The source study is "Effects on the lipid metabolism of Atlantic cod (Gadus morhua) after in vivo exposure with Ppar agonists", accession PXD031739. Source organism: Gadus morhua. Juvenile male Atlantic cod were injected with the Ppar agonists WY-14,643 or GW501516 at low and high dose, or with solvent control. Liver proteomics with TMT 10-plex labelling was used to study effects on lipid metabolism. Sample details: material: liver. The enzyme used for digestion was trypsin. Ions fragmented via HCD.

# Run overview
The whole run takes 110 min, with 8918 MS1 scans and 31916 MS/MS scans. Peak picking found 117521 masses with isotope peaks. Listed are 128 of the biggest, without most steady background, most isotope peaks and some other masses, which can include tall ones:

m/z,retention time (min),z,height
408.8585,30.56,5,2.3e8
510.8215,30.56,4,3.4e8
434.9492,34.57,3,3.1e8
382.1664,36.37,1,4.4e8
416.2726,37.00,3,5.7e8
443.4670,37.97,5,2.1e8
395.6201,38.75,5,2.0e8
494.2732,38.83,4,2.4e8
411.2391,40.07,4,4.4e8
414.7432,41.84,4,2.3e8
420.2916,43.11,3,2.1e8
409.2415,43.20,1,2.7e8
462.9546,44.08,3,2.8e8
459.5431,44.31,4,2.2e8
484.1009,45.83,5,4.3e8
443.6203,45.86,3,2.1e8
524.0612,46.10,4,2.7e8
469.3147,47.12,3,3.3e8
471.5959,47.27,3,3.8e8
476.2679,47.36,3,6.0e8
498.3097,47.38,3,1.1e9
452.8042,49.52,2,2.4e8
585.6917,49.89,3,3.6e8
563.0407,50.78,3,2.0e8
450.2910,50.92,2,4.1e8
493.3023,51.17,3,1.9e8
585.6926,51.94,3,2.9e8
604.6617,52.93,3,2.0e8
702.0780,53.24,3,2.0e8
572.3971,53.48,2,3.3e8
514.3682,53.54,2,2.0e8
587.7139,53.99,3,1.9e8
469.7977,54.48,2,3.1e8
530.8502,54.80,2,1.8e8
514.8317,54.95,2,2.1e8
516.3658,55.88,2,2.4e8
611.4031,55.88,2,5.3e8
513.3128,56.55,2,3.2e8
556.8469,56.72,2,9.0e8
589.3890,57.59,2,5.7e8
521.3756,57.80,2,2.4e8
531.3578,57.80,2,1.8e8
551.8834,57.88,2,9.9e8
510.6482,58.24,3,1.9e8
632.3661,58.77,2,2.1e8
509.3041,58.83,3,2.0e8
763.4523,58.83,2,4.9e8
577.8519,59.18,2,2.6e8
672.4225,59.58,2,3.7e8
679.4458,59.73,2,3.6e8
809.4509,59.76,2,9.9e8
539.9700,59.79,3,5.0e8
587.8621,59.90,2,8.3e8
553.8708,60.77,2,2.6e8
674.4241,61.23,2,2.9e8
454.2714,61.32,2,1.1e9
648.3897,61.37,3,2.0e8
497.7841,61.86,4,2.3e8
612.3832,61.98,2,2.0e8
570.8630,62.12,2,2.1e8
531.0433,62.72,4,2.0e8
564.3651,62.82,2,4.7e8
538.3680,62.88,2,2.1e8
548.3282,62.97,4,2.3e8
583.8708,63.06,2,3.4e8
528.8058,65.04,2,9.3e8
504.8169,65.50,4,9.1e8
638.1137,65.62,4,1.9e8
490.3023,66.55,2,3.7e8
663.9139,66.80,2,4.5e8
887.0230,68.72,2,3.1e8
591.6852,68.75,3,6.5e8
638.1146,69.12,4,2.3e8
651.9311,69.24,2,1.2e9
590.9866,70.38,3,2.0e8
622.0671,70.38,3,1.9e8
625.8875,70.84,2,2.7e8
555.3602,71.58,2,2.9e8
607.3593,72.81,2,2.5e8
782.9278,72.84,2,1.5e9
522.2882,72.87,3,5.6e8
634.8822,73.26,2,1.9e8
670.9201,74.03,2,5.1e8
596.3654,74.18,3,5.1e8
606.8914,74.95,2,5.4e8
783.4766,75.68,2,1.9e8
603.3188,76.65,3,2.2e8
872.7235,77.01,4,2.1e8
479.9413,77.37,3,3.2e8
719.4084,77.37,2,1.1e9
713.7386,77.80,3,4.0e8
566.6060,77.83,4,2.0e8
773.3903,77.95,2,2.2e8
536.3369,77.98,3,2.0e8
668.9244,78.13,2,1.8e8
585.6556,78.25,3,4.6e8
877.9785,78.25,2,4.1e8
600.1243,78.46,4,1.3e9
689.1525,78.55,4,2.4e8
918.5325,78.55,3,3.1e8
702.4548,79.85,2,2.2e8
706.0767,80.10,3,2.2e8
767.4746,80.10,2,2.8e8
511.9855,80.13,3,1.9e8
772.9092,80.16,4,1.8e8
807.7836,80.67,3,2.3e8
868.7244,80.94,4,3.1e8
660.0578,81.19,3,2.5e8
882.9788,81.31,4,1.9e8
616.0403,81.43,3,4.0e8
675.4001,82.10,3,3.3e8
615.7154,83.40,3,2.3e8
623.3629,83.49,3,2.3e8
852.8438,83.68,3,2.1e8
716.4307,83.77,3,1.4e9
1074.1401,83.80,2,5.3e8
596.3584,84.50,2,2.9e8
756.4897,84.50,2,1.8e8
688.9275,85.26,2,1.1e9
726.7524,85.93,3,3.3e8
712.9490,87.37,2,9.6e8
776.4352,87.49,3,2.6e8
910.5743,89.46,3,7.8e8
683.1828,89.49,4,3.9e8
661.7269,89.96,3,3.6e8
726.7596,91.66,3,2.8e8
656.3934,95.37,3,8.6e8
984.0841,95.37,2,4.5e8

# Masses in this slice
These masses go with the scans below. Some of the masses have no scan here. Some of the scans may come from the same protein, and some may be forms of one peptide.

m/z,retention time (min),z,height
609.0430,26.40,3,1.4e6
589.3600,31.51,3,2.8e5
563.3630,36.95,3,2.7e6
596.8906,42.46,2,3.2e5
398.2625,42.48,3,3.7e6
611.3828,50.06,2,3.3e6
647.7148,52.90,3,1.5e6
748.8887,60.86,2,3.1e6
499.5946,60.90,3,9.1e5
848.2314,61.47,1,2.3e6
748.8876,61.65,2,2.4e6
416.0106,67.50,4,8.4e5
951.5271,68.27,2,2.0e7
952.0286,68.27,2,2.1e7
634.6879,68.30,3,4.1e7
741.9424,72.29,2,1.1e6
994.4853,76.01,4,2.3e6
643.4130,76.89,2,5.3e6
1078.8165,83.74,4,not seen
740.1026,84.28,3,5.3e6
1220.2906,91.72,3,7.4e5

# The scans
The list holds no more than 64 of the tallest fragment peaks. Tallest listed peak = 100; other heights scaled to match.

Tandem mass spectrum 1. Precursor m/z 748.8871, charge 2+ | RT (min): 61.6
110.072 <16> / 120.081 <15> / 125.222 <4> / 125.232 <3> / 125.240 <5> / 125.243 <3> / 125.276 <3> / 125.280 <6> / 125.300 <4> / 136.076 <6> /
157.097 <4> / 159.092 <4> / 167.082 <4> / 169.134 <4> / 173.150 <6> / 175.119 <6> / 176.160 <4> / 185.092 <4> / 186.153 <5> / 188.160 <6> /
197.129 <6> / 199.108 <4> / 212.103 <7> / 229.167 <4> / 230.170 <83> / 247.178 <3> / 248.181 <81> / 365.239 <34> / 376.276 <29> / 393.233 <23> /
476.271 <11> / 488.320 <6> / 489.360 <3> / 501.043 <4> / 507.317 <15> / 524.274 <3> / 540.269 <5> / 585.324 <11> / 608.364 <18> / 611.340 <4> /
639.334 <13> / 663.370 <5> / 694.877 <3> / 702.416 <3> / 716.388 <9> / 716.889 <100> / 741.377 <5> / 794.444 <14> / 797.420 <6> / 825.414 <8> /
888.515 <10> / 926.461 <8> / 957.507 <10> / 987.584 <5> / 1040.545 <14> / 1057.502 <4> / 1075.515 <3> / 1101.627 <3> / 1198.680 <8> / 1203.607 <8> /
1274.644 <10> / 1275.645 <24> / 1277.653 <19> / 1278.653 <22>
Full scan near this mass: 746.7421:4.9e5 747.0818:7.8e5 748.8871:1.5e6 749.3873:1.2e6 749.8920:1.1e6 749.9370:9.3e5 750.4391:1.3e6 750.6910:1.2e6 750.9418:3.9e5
Fragment assignments: y1 at 376.28; y2 at 507.32; y3 at 608.36; y4 at 794.44; y5 at 957.51; b1 at 393.23; b2 at 540.27; y6-CH4SO at 1040.55; b2-CH4SO at 476.27; b3-CH4SO at 639.33; b4-CH4SO at 825.41; b5-CH4SO at 926.46; b6-CH4SO at 1057.50; a1 at 365.24; parent-CH4SO²⁺ at 716.89; imm. Y at 136.08; imm. W at 159.09; intact tag at 230.17
Peptide candidates:
- (tmt)-YM(ox)YWTMK(tmt) - almost certain, 99%
Source protein: Fumarylacetoacetase (FAH, A0A8C5BUQ8)

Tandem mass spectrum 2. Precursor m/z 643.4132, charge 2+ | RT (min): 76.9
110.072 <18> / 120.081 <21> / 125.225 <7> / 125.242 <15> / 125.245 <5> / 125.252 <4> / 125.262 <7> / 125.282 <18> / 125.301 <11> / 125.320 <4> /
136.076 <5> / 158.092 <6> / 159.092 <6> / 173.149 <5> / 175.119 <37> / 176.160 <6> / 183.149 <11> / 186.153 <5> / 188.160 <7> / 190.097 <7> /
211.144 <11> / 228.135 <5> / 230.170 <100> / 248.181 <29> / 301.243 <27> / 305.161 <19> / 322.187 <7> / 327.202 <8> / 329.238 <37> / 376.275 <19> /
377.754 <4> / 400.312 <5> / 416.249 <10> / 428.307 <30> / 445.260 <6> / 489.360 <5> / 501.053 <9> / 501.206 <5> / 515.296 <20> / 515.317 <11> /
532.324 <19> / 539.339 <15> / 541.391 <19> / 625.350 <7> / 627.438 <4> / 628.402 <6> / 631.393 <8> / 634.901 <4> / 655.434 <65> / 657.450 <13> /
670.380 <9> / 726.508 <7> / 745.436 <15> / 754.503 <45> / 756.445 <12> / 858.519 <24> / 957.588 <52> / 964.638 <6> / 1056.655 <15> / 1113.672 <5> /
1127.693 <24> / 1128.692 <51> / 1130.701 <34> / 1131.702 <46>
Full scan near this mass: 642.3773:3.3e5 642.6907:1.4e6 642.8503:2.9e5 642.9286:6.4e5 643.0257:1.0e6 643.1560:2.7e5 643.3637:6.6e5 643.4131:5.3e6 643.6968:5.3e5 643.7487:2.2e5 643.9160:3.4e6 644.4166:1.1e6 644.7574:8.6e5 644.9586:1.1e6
Fragment assignments: y1 at 175.12; y2 at 322.19; y4 at 532.32; y5 at 631.39; y6 at 745.44; y7 at 858.52; y8 at 957.59; b1 at 329.24; b2 at 428.31; b3 at 541.39; b4 at 655.43; b5 at 754.50; b7 at 964.64; y1-NH3 at 158.09; y2-NH3 at 305.16; y4-NH3 at 515.30; a1 at 301.24; a2 at 400.31; a4 at 627.44; a5 at 726.51; parent-NH3²⁺ at 634.90; PI-CO internal at 183.15; PI internal at 211.14; IN internal at 228.14; VIN internal at 327.20; imm. F at 120.08; intact tag at 230.17
Peptide candidates:
- (tmt)-VVINVPIFR - almost certain, 99%
Source protein: Glutamate--cysteine ligase (GCLC, A0A8C5C218)

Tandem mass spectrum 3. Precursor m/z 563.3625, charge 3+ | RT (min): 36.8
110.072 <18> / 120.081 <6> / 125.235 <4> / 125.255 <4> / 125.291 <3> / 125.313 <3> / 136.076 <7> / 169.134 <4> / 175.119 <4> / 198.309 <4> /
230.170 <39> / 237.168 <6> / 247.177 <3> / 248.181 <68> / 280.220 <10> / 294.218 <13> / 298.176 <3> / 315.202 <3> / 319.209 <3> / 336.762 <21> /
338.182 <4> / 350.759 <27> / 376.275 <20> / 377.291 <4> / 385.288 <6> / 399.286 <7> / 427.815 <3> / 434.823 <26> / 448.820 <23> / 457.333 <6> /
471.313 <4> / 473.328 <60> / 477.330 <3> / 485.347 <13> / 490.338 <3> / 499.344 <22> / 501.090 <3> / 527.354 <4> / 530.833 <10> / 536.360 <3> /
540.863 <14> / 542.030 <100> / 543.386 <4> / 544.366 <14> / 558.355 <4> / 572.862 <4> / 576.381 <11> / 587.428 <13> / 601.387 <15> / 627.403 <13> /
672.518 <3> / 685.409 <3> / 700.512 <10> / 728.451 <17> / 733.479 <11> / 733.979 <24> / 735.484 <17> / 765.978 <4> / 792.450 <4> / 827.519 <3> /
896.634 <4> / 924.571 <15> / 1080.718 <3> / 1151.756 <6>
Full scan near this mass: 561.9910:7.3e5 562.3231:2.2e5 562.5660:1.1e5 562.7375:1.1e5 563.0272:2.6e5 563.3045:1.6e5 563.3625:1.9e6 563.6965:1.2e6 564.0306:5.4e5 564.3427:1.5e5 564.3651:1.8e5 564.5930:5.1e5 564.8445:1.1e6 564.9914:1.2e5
Fragment assignments: no assignments
Peptide candidates: not identified

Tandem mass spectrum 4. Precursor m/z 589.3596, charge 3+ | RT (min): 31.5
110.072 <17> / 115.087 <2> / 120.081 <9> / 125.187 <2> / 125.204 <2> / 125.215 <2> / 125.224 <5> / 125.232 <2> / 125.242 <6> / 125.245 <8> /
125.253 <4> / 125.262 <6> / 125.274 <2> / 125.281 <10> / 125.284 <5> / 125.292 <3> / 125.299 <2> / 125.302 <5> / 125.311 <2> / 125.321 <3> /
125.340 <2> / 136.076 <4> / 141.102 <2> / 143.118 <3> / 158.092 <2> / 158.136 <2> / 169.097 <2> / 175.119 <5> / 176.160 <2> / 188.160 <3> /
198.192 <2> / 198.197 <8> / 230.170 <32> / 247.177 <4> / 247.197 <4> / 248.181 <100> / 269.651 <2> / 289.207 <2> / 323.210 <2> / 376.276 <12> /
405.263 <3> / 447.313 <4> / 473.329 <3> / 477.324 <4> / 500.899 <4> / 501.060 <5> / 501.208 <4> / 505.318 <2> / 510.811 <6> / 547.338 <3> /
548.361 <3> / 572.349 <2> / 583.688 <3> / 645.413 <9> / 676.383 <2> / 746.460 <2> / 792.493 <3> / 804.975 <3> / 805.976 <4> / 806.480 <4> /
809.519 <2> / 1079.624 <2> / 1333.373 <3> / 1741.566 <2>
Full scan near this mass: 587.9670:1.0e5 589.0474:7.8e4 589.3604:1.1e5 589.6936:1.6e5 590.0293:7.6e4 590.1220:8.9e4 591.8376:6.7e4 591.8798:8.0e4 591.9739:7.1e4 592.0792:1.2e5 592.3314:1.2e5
Fragment assignments: y1 at 376.28; y2 at 477.32; y3 at 548.36; y4 at 645.41; y4²⁺ at 323.21; y5 at 746.46; b5 at 809.52; b5²⁺ at 405.26; b7²⁺ at 510.81; b5-NH3 at 792.49; parent-NH3³⁺ at 583.69; intact tag at 230.17
Peptide candidates:
- (tmt)-LRPVNPNTPATK(tmt) - highly likely, 90%
Source protein: Fragile X messenger ribonucleoprotein 1 (FMR1, A0A8C5A038)

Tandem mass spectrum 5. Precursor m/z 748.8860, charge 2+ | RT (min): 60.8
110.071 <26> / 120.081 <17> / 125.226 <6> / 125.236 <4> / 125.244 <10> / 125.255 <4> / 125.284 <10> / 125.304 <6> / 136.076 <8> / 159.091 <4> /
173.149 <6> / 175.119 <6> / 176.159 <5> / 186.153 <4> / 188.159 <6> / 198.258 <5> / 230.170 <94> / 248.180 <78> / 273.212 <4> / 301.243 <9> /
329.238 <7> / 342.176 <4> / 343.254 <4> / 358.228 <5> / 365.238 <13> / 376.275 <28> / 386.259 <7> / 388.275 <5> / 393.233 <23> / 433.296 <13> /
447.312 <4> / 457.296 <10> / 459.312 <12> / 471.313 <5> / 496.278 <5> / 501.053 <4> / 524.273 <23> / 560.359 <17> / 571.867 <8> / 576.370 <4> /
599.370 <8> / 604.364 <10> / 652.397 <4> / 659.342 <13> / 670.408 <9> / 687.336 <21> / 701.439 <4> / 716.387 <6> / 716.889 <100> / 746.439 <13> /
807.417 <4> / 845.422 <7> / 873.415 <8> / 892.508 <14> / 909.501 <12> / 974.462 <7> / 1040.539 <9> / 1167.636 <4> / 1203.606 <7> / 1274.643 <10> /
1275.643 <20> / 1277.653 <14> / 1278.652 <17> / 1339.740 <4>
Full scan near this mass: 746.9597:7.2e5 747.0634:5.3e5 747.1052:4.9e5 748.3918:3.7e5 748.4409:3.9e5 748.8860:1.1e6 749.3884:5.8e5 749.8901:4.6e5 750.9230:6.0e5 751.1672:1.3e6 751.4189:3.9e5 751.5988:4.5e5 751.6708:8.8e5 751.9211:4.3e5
Fragment assignments: y1 at 376.28; b1 at 393.23; b2 at 524.27; b3 at 687.34; b4 at 873.42; b5 at 974.46; y2-CH4SO at 459.31; y3-CH4SO at 560.36; y4-CH4SO at 746.44; y5-CH4SO at 909.50; y6-CH4SO at 1040.54; a1 at 365.24; a2 at 496.28; a3 at 659.34; a4 at 845.42; parent-CH4SO²⁺ at 716.89; imm. Y at 136.08; imm. W at 159.09; intact tag at 230.17
Peptide candidates:
- (tmt)-YMYWTM(ox)K(tmt) - almost certain, 99%
Source protein: Fumarylacetoacetase (FAH, A0A8C5BUQ8)

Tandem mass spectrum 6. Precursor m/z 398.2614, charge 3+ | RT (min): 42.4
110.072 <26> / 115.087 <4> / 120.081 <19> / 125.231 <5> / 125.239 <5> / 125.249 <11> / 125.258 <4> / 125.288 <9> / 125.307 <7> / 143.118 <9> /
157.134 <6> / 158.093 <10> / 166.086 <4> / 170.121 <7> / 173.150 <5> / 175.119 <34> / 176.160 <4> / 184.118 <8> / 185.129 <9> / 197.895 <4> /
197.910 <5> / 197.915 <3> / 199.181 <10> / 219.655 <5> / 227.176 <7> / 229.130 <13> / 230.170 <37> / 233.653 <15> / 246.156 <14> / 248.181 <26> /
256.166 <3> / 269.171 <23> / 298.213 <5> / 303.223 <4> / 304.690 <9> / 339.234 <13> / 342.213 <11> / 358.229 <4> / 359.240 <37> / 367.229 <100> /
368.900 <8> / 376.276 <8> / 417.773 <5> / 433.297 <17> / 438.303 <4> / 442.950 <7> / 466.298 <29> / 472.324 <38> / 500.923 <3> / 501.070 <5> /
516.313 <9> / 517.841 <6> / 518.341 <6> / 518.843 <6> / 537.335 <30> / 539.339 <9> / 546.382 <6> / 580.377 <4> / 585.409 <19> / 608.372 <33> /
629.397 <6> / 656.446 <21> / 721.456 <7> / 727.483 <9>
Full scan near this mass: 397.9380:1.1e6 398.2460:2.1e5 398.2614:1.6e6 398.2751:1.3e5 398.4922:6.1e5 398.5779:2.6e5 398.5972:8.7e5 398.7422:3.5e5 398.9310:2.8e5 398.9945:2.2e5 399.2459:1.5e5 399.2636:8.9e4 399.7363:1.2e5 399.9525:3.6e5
Fragment assignments: y1 at 175.12; y2 at 246.16; y3 at 359.24; y4 at 472.32; y5 at 585.41; y6 at 656.45; y7 at 727.48; b1 at 367.23; b1²⁺ at 184.12; b2 at 466.30; b2²⁺ at 233.65; b3 at 537.34; b3²⁺ at 269.17; b4 at 608.37; b4²⁺ at 304.69; b5 at 721.46; b6²⁺ at 417.77; y1-NH3 at 158.09; y2-NH3 at 229.13; y3-NH3 at 342.21; a1 at 339.23; a2 at 438.30; a4 at 580.38; AL-CO internal at 157.13; AL internal at 185.13; LI-CO internal at 199.18; LI internal at 227.18; AAL internal at 256.17; ALI internal at 298.21; imm. H at 110.07; intact tag at 230.17
Peptide candidates:
- (tmt)-HVAALILAR - almost certain, 99%
Source protein: N-acylneuraminate cytidylyltransferase (cmasa, A0A8C5CNF9)

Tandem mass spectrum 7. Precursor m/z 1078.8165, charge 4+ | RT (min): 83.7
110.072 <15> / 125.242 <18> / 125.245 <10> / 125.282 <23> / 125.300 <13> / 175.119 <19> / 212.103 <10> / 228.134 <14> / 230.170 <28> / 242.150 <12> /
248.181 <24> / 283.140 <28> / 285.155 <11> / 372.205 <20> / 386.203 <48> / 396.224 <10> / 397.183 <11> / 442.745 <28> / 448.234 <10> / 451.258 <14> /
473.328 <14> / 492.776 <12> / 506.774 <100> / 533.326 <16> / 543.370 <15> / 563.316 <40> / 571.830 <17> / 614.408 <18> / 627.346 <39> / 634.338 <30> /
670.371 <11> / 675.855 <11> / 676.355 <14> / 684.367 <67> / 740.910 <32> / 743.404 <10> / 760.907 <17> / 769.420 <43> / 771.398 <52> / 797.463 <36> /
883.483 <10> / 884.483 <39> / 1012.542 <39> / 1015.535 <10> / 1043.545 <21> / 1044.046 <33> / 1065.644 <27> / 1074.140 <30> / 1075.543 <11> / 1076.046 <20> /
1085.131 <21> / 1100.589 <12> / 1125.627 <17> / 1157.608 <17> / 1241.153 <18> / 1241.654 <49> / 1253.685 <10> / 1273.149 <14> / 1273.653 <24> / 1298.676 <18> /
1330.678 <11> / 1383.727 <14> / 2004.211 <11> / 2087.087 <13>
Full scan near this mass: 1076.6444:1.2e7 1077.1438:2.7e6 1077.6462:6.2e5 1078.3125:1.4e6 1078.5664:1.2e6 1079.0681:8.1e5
Fragment assignments: y1 at 175.12; y3 at 448.23; y6 at 1065.64; y6²⁺ at 533.33; y16²⁺ at 1075.54; y20²⁺ at 1273.15; y21²⁺ at 1330.68; b3 at 634.34; b4 at 771.40; b4²⁺ at 386.20; b5 at 884.48; b5²⁺ at 442.75; b6 at 1012.54; b6²⁺ at 506.77; b7 at 1125.63; b7²⁺ at 563.32; b8 at 1253.69; b8²⁺ at 627.35; b9²⁺ at 684.37; b10²⁺ at 740.91; b11²⁺ at 769.42; b13²⁺ at 883.48; y16-CH4SO²⁺ at 1043.55; y20-CH4SO²⁺ at 1241.15; y21-CH4SO²⁺ at 1298.68; b9-NH3²⁺ at 675.86; b11-NH3²⁺ at 760.91; b16-H2O²⁺ at 1015.54; b18-H2O²⁺ at 1100.59; a4 at 743.40; NL internal at 228.13; LQ internal at 242.15; PAN internal at 283.14; NLG internal at 285.16; PANI internal at 396.22; imm. H at 110.07; intact tag at 230.17; b9-NH3²⁺ iso1 at 676.36; y16-CH4SO²⁺ iso1 at 1044.05; y16²⁺ iso1 at 1076.05; y20-CH4SO²⁺ iso1 at 1241.65; y20²⁺ iso1 at 1273.65
Peptide candidates:
- (tmt)-FQEHLQLQNLGIN(deam)PANIGFSTLTM(ox)ESDK(tmt)FIC(cam)IR at M+2 - more likely than not, 75%
- (tmt)-FQEHLQLQNLGINPAN(deam)IGFSTLTM(ox)ESDK(tmt)FIC(cam)IR at M+2 - less likely, 10%
- (tmt)-FQEHLQLQNLGINPANIGFSTLTM(ox)ESDK(tmt)FIC(cam)IR at M+3 - less likely, 5%
The 1 Da shift has two readings: isotope or deamidation.
Source protein: Clathrin heavy chain (LOC115561405, A0A8C5CE13)

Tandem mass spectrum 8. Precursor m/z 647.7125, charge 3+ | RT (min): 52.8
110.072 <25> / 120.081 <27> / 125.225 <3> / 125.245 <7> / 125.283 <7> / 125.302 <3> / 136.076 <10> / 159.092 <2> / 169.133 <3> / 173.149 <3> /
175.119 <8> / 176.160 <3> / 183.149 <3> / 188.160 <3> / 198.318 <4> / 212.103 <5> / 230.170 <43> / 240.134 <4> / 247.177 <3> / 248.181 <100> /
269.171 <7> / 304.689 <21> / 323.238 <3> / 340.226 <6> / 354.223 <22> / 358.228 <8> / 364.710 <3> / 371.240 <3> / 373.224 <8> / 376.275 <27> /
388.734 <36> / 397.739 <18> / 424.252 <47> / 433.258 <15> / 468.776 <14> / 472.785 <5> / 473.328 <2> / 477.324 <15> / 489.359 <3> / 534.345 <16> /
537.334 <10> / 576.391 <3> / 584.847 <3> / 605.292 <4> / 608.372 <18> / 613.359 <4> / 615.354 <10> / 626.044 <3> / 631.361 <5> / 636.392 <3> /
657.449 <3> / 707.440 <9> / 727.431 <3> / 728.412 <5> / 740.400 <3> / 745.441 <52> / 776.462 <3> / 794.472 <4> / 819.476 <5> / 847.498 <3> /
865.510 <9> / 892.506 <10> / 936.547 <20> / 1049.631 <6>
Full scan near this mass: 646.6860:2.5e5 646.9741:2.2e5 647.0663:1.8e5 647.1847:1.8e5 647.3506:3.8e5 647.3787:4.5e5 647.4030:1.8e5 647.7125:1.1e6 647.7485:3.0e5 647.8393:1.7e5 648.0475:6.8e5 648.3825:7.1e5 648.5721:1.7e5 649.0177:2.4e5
Fragment assignments: y1 at 376.28; y2 at 477.32; y3 at 534.35; y5 at 745.44; y5²⁺ at 373.22; y6 at 892.51; b2 at 424.25; b3 at 537.33; b3²⁺ at 269.17; b4 at 608.37; b4²⁺ at 304.69; b5 at 707.44; b5²⁺ at 354.22; b6 at 794.47; b6²⁺ at 397.74; b7 at 865.51; b7²⁺ at 433.26; b8 at 936.55; b8²⁺ at 468.78; b9 at 1049.63; y4-NH3 at 631.36; y5-H2O at 727.43; y5-NH3 at 728.41; y5-NH3²⁺ at 364.71; b6-H2O at 776.46; b6-H2O²⁺ at 388.73; b7-H2O at 847.50; PN internal at 212.10; imm. H at 110.07; imm. F at 120.08; intact tag at 230.17
Peptide candidates:
- (tmt)-GHIAVSAAIFPNGTK(tmt) - almost certain, 99%
Source protein: X-prolyl aminopeptidase (aminopeptidase P) 1, soluble (XPNPEP1, A0A8C4ZLG4)

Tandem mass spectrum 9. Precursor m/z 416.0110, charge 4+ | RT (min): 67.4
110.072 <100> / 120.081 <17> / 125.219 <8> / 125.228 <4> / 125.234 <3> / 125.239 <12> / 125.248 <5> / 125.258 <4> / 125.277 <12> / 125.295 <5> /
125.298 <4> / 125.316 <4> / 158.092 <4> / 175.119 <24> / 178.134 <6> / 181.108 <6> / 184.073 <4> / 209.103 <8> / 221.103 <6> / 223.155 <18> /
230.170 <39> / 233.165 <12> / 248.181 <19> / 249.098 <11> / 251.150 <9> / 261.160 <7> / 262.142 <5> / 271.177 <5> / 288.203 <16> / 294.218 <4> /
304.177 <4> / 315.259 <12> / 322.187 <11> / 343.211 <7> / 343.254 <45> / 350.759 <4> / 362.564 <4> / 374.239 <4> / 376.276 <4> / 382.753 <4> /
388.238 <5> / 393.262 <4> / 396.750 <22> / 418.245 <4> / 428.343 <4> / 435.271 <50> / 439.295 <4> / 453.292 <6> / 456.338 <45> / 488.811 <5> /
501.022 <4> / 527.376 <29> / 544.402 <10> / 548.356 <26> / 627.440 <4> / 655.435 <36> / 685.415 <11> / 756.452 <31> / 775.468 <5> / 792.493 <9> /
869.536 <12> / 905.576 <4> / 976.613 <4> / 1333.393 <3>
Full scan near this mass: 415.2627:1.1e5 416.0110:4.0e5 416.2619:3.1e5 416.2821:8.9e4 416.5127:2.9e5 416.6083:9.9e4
Fragment assignments: y1 at 175.12; y2 at 288.20; y3 at 435.27; y4 at 548.36; y5 at 685.42; y5²⁺ at 343.21; y6 at 756.45; y7 at 869.54; b1 at 343.25; b2 at 456.34; b3 at 527.38; b4 at 655.44; b5 at 792.49; b5²⁺ at 396.75; b6 at 905.58; b6²⁺ at 453.29; b7 at 976.61; b7²⁺ at 488.81; y1-NH3 at 158.09; y2-NH3 at 271.18; y3-NH3 at 418.25; b5-NH3 at 775.47; b5-NH3²⁺ at 388.24; a1 at 315.26; a2 at 428.34; a4 at 627.44; AH-CO internal at 181.11; AH internal at 209.10; HI-CO internal at 223.16; LF-CO internal at 233.17; HI internal at 251.15; LF internal at 261.16; HIA internal at 322.19; imm. H at 110.07; imm. F at 120.08; intact tag at 230.17
Peptide candidates:
- (tmt)-LLAQHIAHLFIR - almost certain, 99%
Source protein: Glutamate--cysteine ligase (GCLC, A0A8C5C218)

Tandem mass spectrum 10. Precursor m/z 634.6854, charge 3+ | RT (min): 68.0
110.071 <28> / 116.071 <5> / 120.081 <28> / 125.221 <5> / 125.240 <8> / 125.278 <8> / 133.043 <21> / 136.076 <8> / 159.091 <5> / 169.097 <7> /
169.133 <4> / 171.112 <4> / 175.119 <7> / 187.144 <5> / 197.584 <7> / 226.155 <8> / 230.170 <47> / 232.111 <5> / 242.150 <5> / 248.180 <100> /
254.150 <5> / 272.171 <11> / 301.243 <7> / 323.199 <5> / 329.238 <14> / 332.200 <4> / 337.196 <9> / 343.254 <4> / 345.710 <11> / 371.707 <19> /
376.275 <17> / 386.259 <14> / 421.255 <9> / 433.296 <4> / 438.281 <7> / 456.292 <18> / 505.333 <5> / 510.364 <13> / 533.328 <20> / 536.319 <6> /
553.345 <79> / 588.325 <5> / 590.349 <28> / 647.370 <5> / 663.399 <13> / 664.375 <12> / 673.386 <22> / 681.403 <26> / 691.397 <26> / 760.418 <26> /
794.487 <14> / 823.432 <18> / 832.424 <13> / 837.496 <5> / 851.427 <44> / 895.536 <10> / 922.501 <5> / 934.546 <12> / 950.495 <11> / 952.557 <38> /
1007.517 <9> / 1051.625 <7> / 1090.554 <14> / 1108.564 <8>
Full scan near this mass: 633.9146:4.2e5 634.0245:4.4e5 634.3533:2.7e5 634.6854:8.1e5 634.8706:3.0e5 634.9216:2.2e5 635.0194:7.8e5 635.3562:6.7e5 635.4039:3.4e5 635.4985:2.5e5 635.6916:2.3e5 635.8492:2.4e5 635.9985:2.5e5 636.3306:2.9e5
Fragment assignments: y1 at 116.07; y2 at 272.17; y4 at 456.29; y5 at 553.35; y6 at 681.40; y7 at 794.49; y8 at 895.54; y9 at 952.56; y10 at 1051.63; b1 at 329.24; b2 at 386.26; b3 at 533.33; b4 at 590.35; b5 at 691.40; b6 at 851.43; b7 at 950.50; b8 at 1007.52; b9 at 1108.56; y4-H2O at 438.28; y5-NH3 at 536.32; y6-NH3 at 664.38; y9-H2O at 934.55; b5-H2O at 673.39; b9-H2O at 1090.55; a1 at 301.24; a3 at 505.33; a5 at 663.40; a6 at 823.43; a7 at 922.50; PA internal at 169.10; IQ internal at 242.15; imm. F at 120.08; imm. C(cam) at 133.04; intact tag at 230.17
Peptide candidates:
- (tmt)-VGFGTC(cam)VGTIQPALRP - almost certain, 99%
Source protein: Fumarylacetoacetase (FAH, A0A8C5BUQ8)

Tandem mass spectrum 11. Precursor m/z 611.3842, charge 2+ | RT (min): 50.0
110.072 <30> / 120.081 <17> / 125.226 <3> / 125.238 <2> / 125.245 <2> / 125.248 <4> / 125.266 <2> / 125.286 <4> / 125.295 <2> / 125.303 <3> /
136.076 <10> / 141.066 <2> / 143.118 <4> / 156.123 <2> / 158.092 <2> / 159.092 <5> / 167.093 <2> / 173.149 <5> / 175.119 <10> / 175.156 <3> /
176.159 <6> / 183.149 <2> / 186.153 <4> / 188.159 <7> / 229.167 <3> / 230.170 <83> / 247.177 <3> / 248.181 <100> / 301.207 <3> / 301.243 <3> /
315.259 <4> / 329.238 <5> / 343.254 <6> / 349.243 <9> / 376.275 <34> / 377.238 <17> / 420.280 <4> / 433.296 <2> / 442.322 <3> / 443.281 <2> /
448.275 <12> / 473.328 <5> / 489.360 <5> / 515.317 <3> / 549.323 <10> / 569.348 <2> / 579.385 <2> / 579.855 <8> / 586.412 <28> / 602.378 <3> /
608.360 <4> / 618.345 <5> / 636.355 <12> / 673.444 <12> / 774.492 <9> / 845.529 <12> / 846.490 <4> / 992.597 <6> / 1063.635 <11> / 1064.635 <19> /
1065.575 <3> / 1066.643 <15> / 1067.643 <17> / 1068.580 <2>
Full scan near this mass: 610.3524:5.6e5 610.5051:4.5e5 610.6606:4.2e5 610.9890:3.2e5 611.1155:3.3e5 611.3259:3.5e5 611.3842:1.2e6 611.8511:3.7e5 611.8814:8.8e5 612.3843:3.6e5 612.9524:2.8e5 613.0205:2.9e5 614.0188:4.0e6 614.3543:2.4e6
Fragment assignments: y1 at 376.28; y2 at 489.36; y3 at 586.41; y4 at 673.44; y5 at 774.49; y6 at 845.53; b1 at 377.24; b2 at 448.28; b3 at 549.32; b4 at 636.36; b6 at 846.49; b4-H2O at 618.35; a1 at 349.24; a2 at 420.28; a4 at 608.36; parent-H2O²⁺ at 602.38; imm. F at 120.08; intact tag at 230.17
Peptide candidates:
- (tmt)-FATSPLK(tmt) - almost certain, 99%
Source protein: Protein transport protein Sec31A (SEC31A, A0A8C5CBM0)

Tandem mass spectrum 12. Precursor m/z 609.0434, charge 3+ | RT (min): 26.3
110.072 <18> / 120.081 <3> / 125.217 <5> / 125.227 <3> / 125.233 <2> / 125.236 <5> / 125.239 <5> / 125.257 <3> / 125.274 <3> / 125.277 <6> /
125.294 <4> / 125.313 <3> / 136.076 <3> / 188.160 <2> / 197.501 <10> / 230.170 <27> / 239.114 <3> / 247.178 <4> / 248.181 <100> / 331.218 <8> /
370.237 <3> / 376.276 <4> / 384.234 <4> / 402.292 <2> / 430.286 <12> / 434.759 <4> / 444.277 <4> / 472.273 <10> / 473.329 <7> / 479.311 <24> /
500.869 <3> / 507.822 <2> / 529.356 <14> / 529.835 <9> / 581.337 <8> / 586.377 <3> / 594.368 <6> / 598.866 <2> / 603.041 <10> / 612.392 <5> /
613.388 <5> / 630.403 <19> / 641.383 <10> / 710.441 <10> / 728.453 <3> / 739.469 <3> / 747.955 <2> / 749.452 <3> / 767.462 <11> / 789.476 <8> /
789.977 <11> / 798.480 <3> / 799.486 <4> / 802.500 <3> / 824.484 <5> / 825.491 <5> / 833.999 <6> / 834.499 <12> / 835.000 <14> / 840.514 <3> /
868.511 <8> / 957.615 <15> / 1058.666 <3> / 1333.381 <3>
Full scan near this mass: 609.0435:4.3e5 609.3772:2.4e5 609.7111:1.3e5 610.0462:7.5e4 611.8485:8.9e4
Fragment assignments: y4 at 789.48; y6 at 1058.67; y6²⁺ at 529.84; y7²⁺ at 586.38; y10²⁺ at 747.96; b1 at 331.22; b2 at 430.29; b5 at 767.46; b5²⁺ at 384.23; b5-H2O at 749.45; a2 at 402.29; a5 at 739.47; parent-H2O³⁺ at 603.04; imm. H at 110.07; intact tag at 230.17
Peptide candidates:
- (tmt)-TVHSILREK(tmt)QR - about even, 60%
Source protein: TIAM Rac1 associated GEF 1 (TIAM1, A0A8C5CIY8), if the peptide is right

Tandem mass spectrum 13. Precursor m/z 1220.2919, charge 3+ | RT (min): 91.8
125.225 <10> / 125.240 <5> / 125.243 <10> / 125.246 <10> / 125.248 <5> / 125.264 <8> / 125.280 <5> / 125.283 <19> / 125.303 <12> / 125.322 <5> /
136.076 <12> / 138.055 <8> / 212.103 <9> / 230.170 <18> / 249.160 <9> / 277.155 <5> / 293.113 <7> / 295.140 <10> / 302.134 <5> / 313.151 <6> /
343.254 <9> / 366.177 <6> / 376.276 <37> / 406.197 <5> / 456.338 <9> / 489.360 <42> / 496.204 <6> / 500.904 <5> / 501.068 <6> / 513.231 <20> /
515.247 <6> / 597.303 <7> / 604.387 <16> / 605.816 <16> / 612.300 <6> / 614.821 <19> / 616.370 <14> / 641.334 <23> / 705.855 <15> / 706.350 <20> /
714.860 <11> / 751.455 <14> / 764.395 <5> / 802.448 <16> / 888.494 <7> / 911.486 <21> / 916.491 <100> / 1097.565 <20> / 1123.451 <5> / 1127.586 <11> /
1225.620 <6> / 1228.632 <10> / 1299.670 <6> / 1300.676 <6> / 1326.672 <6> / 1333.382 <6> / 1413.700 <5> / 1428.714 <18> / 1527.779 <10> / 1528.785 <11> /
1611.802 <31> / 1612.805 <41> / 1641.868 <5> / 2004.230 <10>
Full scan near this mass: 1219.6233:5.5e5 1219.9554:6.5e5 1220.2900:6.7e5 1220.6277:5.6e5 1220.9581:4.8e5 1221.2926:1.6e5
Fragment assignments: y1 at 376.28; y2 at 489.36; y3 at 604.39; y4 at 751.46; y5 at 911.49; y6 at 1097.57; y7 at 1225.62; y8 at 1326.67; y9 at 1413.70; y11 at 1611.80; b1 at 343.25; b2 at 456.34; b3 at 616.37; b4 at 802.45; b5 at 916.49; b7 at 1127.59; b8 at 1228.63; b9 at 1299.67; b10 at 1428.71; b11 at 1527.78; a5 at 888.49; NP internal at 212.10; LY-CO internal at 249.16; LY internal at 277.16; YE internal at 293.11; PNT-H2O internal at 295.14; TAE internal at 302.13; PNT internal at 313.15; LYE internal at 406.20; PNTAE internal at 513.23; PTSTQ internal at 515.25; PNTAEV internal at 612.30; imm. Y at 136.08; intact tag at 230.17; b9 iso1 at 1300.68; b11 iso1 at 1528.79; y11 iso1 at 1612.81
Peptide candidates:
- (tmt)-ILC(cam)WNPNTAEVLYELPTSTQWC(cam)FDIK(tmt) at M+2 - almost certain, 99%
Source protein: Protein transport protein Sec31A (SEC31A, A0A8C5CBM0)

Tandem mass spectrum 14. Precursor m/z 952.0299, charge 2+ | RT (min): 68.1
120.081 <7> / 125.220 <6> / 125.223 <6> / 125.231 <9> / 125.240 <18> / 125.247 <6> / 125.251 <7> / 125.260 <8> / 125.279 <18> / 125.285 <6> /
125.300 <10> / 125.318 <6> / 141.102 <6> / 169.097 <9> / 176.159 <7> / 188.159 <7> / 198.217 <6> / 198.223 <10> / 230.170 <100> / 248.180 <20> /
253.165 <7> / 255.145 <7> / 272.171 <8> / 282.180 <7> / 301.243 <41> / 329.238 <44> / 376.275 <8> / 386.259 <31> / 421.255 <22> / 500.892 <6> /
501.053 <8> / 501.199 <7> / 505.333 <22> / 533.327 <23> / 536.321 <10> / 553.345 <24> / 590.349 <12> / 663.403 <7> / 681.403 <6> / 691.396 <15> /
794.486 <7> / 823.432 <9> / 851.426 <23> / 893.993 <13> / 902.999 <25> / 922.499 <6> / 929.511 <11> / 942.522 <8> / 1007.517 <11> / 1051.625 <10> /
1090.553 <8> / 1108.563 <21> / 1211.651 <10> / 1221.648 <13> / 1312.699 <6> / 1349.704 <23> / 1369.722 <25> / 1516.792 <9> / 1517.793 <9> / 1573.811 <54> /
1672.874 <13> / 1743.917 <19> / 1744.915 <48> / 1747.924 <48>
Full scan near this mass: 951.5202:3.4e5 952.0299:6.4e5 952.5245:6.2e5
Fragment assignments: y2 at 272.17; y5 at 553.35; y6 at 681.40; y7 at 794.49; y10 at 1051.63; y11 at 1211.65; y12 at 1312.70; y13 at 1369.72; y14 at 1516.79; y15 at 1573.81; b1 at 329.24; b2 at 386.26; b3 at 533.33; b4 at 590.35; b5 at 691.40; b6 at 851.43; b8 at 1007.52; b9 at 1108.56; b10 at 1221.65; b11 at 1349.70; b13 at 1517.79; b15²⁺ at 893.99; y2-NH3 at 255.15; y5-NH3 at 536.32; b9-H2O at 1090.55; a1 at 301.24; a3 at 505.33; a5 at 663.40; a6 at 823.43; parent-H2O²⁺ at 942.52; PA-CO internal at 141.10; PA internal at 169.10; PAL internal at 282.18; imm. F at 120.08; intact tag at 230.17
Peptide candidates:
- (tmt)-VGFGTC(cam)VGTIQPALRP at M+1 - almost certain, 99%
Source protein: Fumarylacetoacetase (FAH, A0A8C5BUQ8)

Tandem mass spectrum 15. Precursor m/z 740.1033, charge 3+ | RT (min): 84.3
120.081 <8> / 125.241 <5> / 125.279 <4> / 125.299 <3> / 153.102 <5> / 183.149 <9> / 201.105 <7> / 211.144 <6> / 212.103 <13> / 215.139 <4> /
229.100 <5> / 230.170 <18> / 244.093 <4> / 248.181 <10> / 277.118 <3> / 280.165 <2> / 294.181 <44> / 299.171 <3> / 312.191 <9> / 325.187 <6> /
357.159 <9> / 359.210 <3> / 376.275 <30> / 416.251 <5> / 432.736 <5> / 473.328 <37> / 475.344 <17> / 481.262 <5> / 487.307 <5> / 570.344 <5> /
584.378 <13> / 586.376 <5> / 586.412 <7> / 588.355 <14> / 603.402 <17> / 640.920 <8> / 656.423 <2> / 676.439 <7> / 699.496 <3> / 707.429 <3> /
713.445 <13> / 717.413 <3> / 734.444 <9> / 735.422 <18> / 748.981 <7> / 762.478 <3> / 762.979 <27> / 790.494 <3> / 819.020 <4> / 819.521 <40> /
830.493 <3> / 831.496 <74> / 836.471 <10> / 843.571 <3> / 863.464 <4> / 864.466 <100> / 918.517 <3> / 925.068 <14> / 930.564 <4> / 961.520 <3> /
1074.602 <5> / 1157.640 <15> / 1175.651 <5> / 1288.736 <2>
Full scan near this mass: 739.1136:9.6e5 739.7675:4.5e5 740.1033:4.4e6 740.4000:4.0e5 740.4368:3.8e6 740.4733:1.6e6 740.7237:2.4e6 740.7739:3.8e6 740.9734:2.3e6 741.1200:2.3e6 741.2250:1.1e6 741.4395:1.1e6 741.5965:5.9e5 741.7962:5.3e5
Fragment assignments: y1 at 376.28; y2 at 475.34; y3 at 603.40; y4 at 734.44; y5 at 831.50; y5²⁺ at 416.25; y6 at 930.56; b3 at 487.31; b4 at 588.36; b5 at 735.42; b6 at 864.47; b7 at 961.52; b8 at 1074.60; b9 at 1175.65; b10 at 1288.74; y3-NH3 at 586.38; y4-NH3²⁺ at 359.21; b4-H2O at 570.34; b5-H2O at 717.41; b9-H2O at 1157.64; a5 at 707.43; a6 at 836.47; PL-CO internal at 183.15; PM-CO internal at 201.11; PL internal at 211.14; LT internal at 215.14; PM internal at 229.10; FE internal at 277.12; PLT-H2O internal at 294.18; PLT internal at 312.19; PMQ internal at 357.16; imm. F at 120.08; intact tag at 230.17
Peptide candidates:
- (tmt)-GSLTFEPLTLVPMQVK(tmt) - almost certain, 99%
Source protein: X-prolyl aminopeptidase (aminopeptidase P) 1, soluble (XPNPEP1, A0A8C4ZLG4)

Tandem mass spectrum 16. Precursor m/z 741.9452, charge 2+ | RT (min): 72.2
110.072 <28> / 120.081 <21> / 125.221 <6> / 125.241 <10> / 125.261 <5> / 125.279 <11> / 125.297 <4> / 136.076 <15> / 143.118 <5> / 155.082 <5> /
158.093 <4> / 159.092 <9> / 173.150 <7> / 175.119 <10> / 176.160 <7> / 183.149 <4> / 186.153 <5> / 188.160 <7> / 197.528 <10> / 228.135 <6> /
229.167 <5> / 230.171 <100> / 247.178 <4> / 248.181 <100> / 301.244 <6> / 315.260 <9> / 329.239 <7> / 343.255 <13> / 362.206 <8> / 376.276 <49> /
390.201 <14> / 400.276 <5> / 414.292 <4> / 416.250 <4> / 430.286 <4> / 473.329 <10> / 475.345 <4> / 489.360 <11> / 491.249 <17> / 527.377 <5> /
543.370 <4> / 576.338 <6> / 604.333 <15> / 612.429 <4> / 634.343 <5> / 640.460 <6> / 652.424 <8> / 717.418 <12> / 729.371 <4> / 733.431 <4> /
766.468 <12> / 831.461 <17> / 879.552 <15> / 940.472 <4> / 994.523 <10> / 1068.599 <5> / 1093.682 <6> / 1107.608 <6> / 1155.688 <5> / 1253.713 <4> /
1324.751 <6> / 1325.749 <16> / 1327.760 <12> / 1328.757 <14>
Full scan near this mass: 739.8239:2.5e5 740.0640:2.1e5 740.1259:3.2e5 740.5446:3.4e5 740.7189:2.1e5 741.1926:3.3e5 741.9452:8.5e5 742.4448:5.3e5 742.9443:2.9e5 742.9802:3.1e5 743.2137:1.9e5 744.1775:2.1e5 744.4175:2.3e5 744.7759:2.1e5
Fragment assignments: y1 at 376.28; y2 at 489.36; y3 at 652.42; y4 at 766.47; y5 at 879.55; y7 at 1093.68; b1 at 390.20; b2 at 491.25; b3 at 604.33; b4 at 717.42; b5 at 831.46; b6 at 994.52; b7 at 1107.61; a1 at 362.21; a3 at 576.34; parent-NH3²⁺ at 733.43; imm. Y at 136.08; intact tag at 230.17
Peptide candidates:
- (tmt)-C(cam)TILNYLK(tmt) - almost certain, 99%
Source protein: Glutamate--cysteine ligase (GCLC, A0A8C5C218)

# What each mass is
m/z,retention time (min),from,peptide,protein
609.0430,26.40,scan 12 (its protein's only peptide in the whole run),(tmt)-TVHSILREK(tmt)QR (uncertain),"TIAM1, if the peptide is right (rests on one peptide)"
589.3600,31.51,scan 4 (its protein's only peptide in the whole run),(tmt)-LRPVNPNTPATK(tmt),FMR1 (rests on one peptide)
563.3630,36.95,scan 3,not assigned,-
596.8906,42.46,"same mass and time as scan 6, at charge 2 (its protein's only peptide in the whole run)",(tmt)-HVAALILAR,cmasa (rests on one peptide)
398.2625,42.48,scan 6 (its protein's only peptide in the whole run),(tmt)-HVAALILAR,cmasa (rests on one peptide)
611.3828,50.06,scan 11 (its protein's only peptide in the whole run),(tmt)-FATSPLK(tmt),SEC31A (rests on one peptide)
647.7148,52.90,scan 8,(tmt)-GHIAVSAAIFPNGTK(tmt),XPNPEP1
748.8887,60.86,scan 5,(tmt)-YMYWTM(ox)K(tmt),FAH
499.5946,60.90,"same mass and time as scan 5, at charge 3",(tmt)-YMYWTM(ox)K(tmt),FAH
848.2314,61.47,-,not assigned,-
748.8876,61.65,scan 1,(tmt)-YM(ox)YWTMK(tmt),FAH
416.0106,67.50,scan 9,(tmt)-LLAQHIAHLFIR,GCLC
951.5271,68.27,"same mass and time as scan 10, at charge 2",(tmt)-VGFGTC(cam)VGTIQPALRP,FAH
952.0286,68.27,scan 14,(tmt)-VGFGTC(cam)VGTIQPALRP at M+1,FAH
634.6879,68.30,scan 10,(tmt)-VGFGTC(cam)VGTIQPALRP,FAH
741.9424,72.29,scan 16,(tmt)-C(cam)TILNYLK(tmt),GCLC
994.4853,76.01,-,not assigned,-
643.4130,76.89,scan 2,(tmt)-VVINVPIFR,GCLC
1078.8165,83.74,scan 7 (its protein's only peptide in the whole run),(tmt)-FQEHLQLQNLGIN(deam)PANIGFSTLTM(ox)ESDK(tmt)FIC(cam)IR at M+2 (uncertain),Clathrin heavy chain (A0A8C5CE13) (rests on one peptide)
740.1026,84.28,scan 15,(tmt)-GSLTFEPLTLVPMQVK(tmt),XPNPEP1
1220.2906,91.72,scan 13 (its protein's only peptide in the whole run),(tmt)-ILC(cam)WNPNTAEVLYELPTSTQWC(cam)FDIK(tmt) at M+2,SEC31A (rests on one peptide)

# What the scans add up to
- Scans 1, 5, 10 and 14: 2 peptides of Fumarylacetoacetase (FAH, A0A8C5BUQ8). These scans cover residues 325-331 and 407-422 of its 422 residues.
- Scans 2, 9 and 16: 3 peptides of Glutamate--cysteine ligase (GCLC, A0A8C5C218). These scans cover residues 201-209, 367-378 and 557-564 of its 639 residues.
- Scans 8 and 15: 2 peptides of X-prolyl aminopeptidase (aminopeptidase P) 1, soluble (XPNPEP1, A0A8C4ZLG4). These scans cover residues 469-483 and 574-589 of its 639 residues.
- Scans 11 and 13: 2 peptides of Protein transport protein Sec31A (SEC31A, A0A8C5CBM0). These scans cover residues 248-254 and 285-310 of its 1227 residues.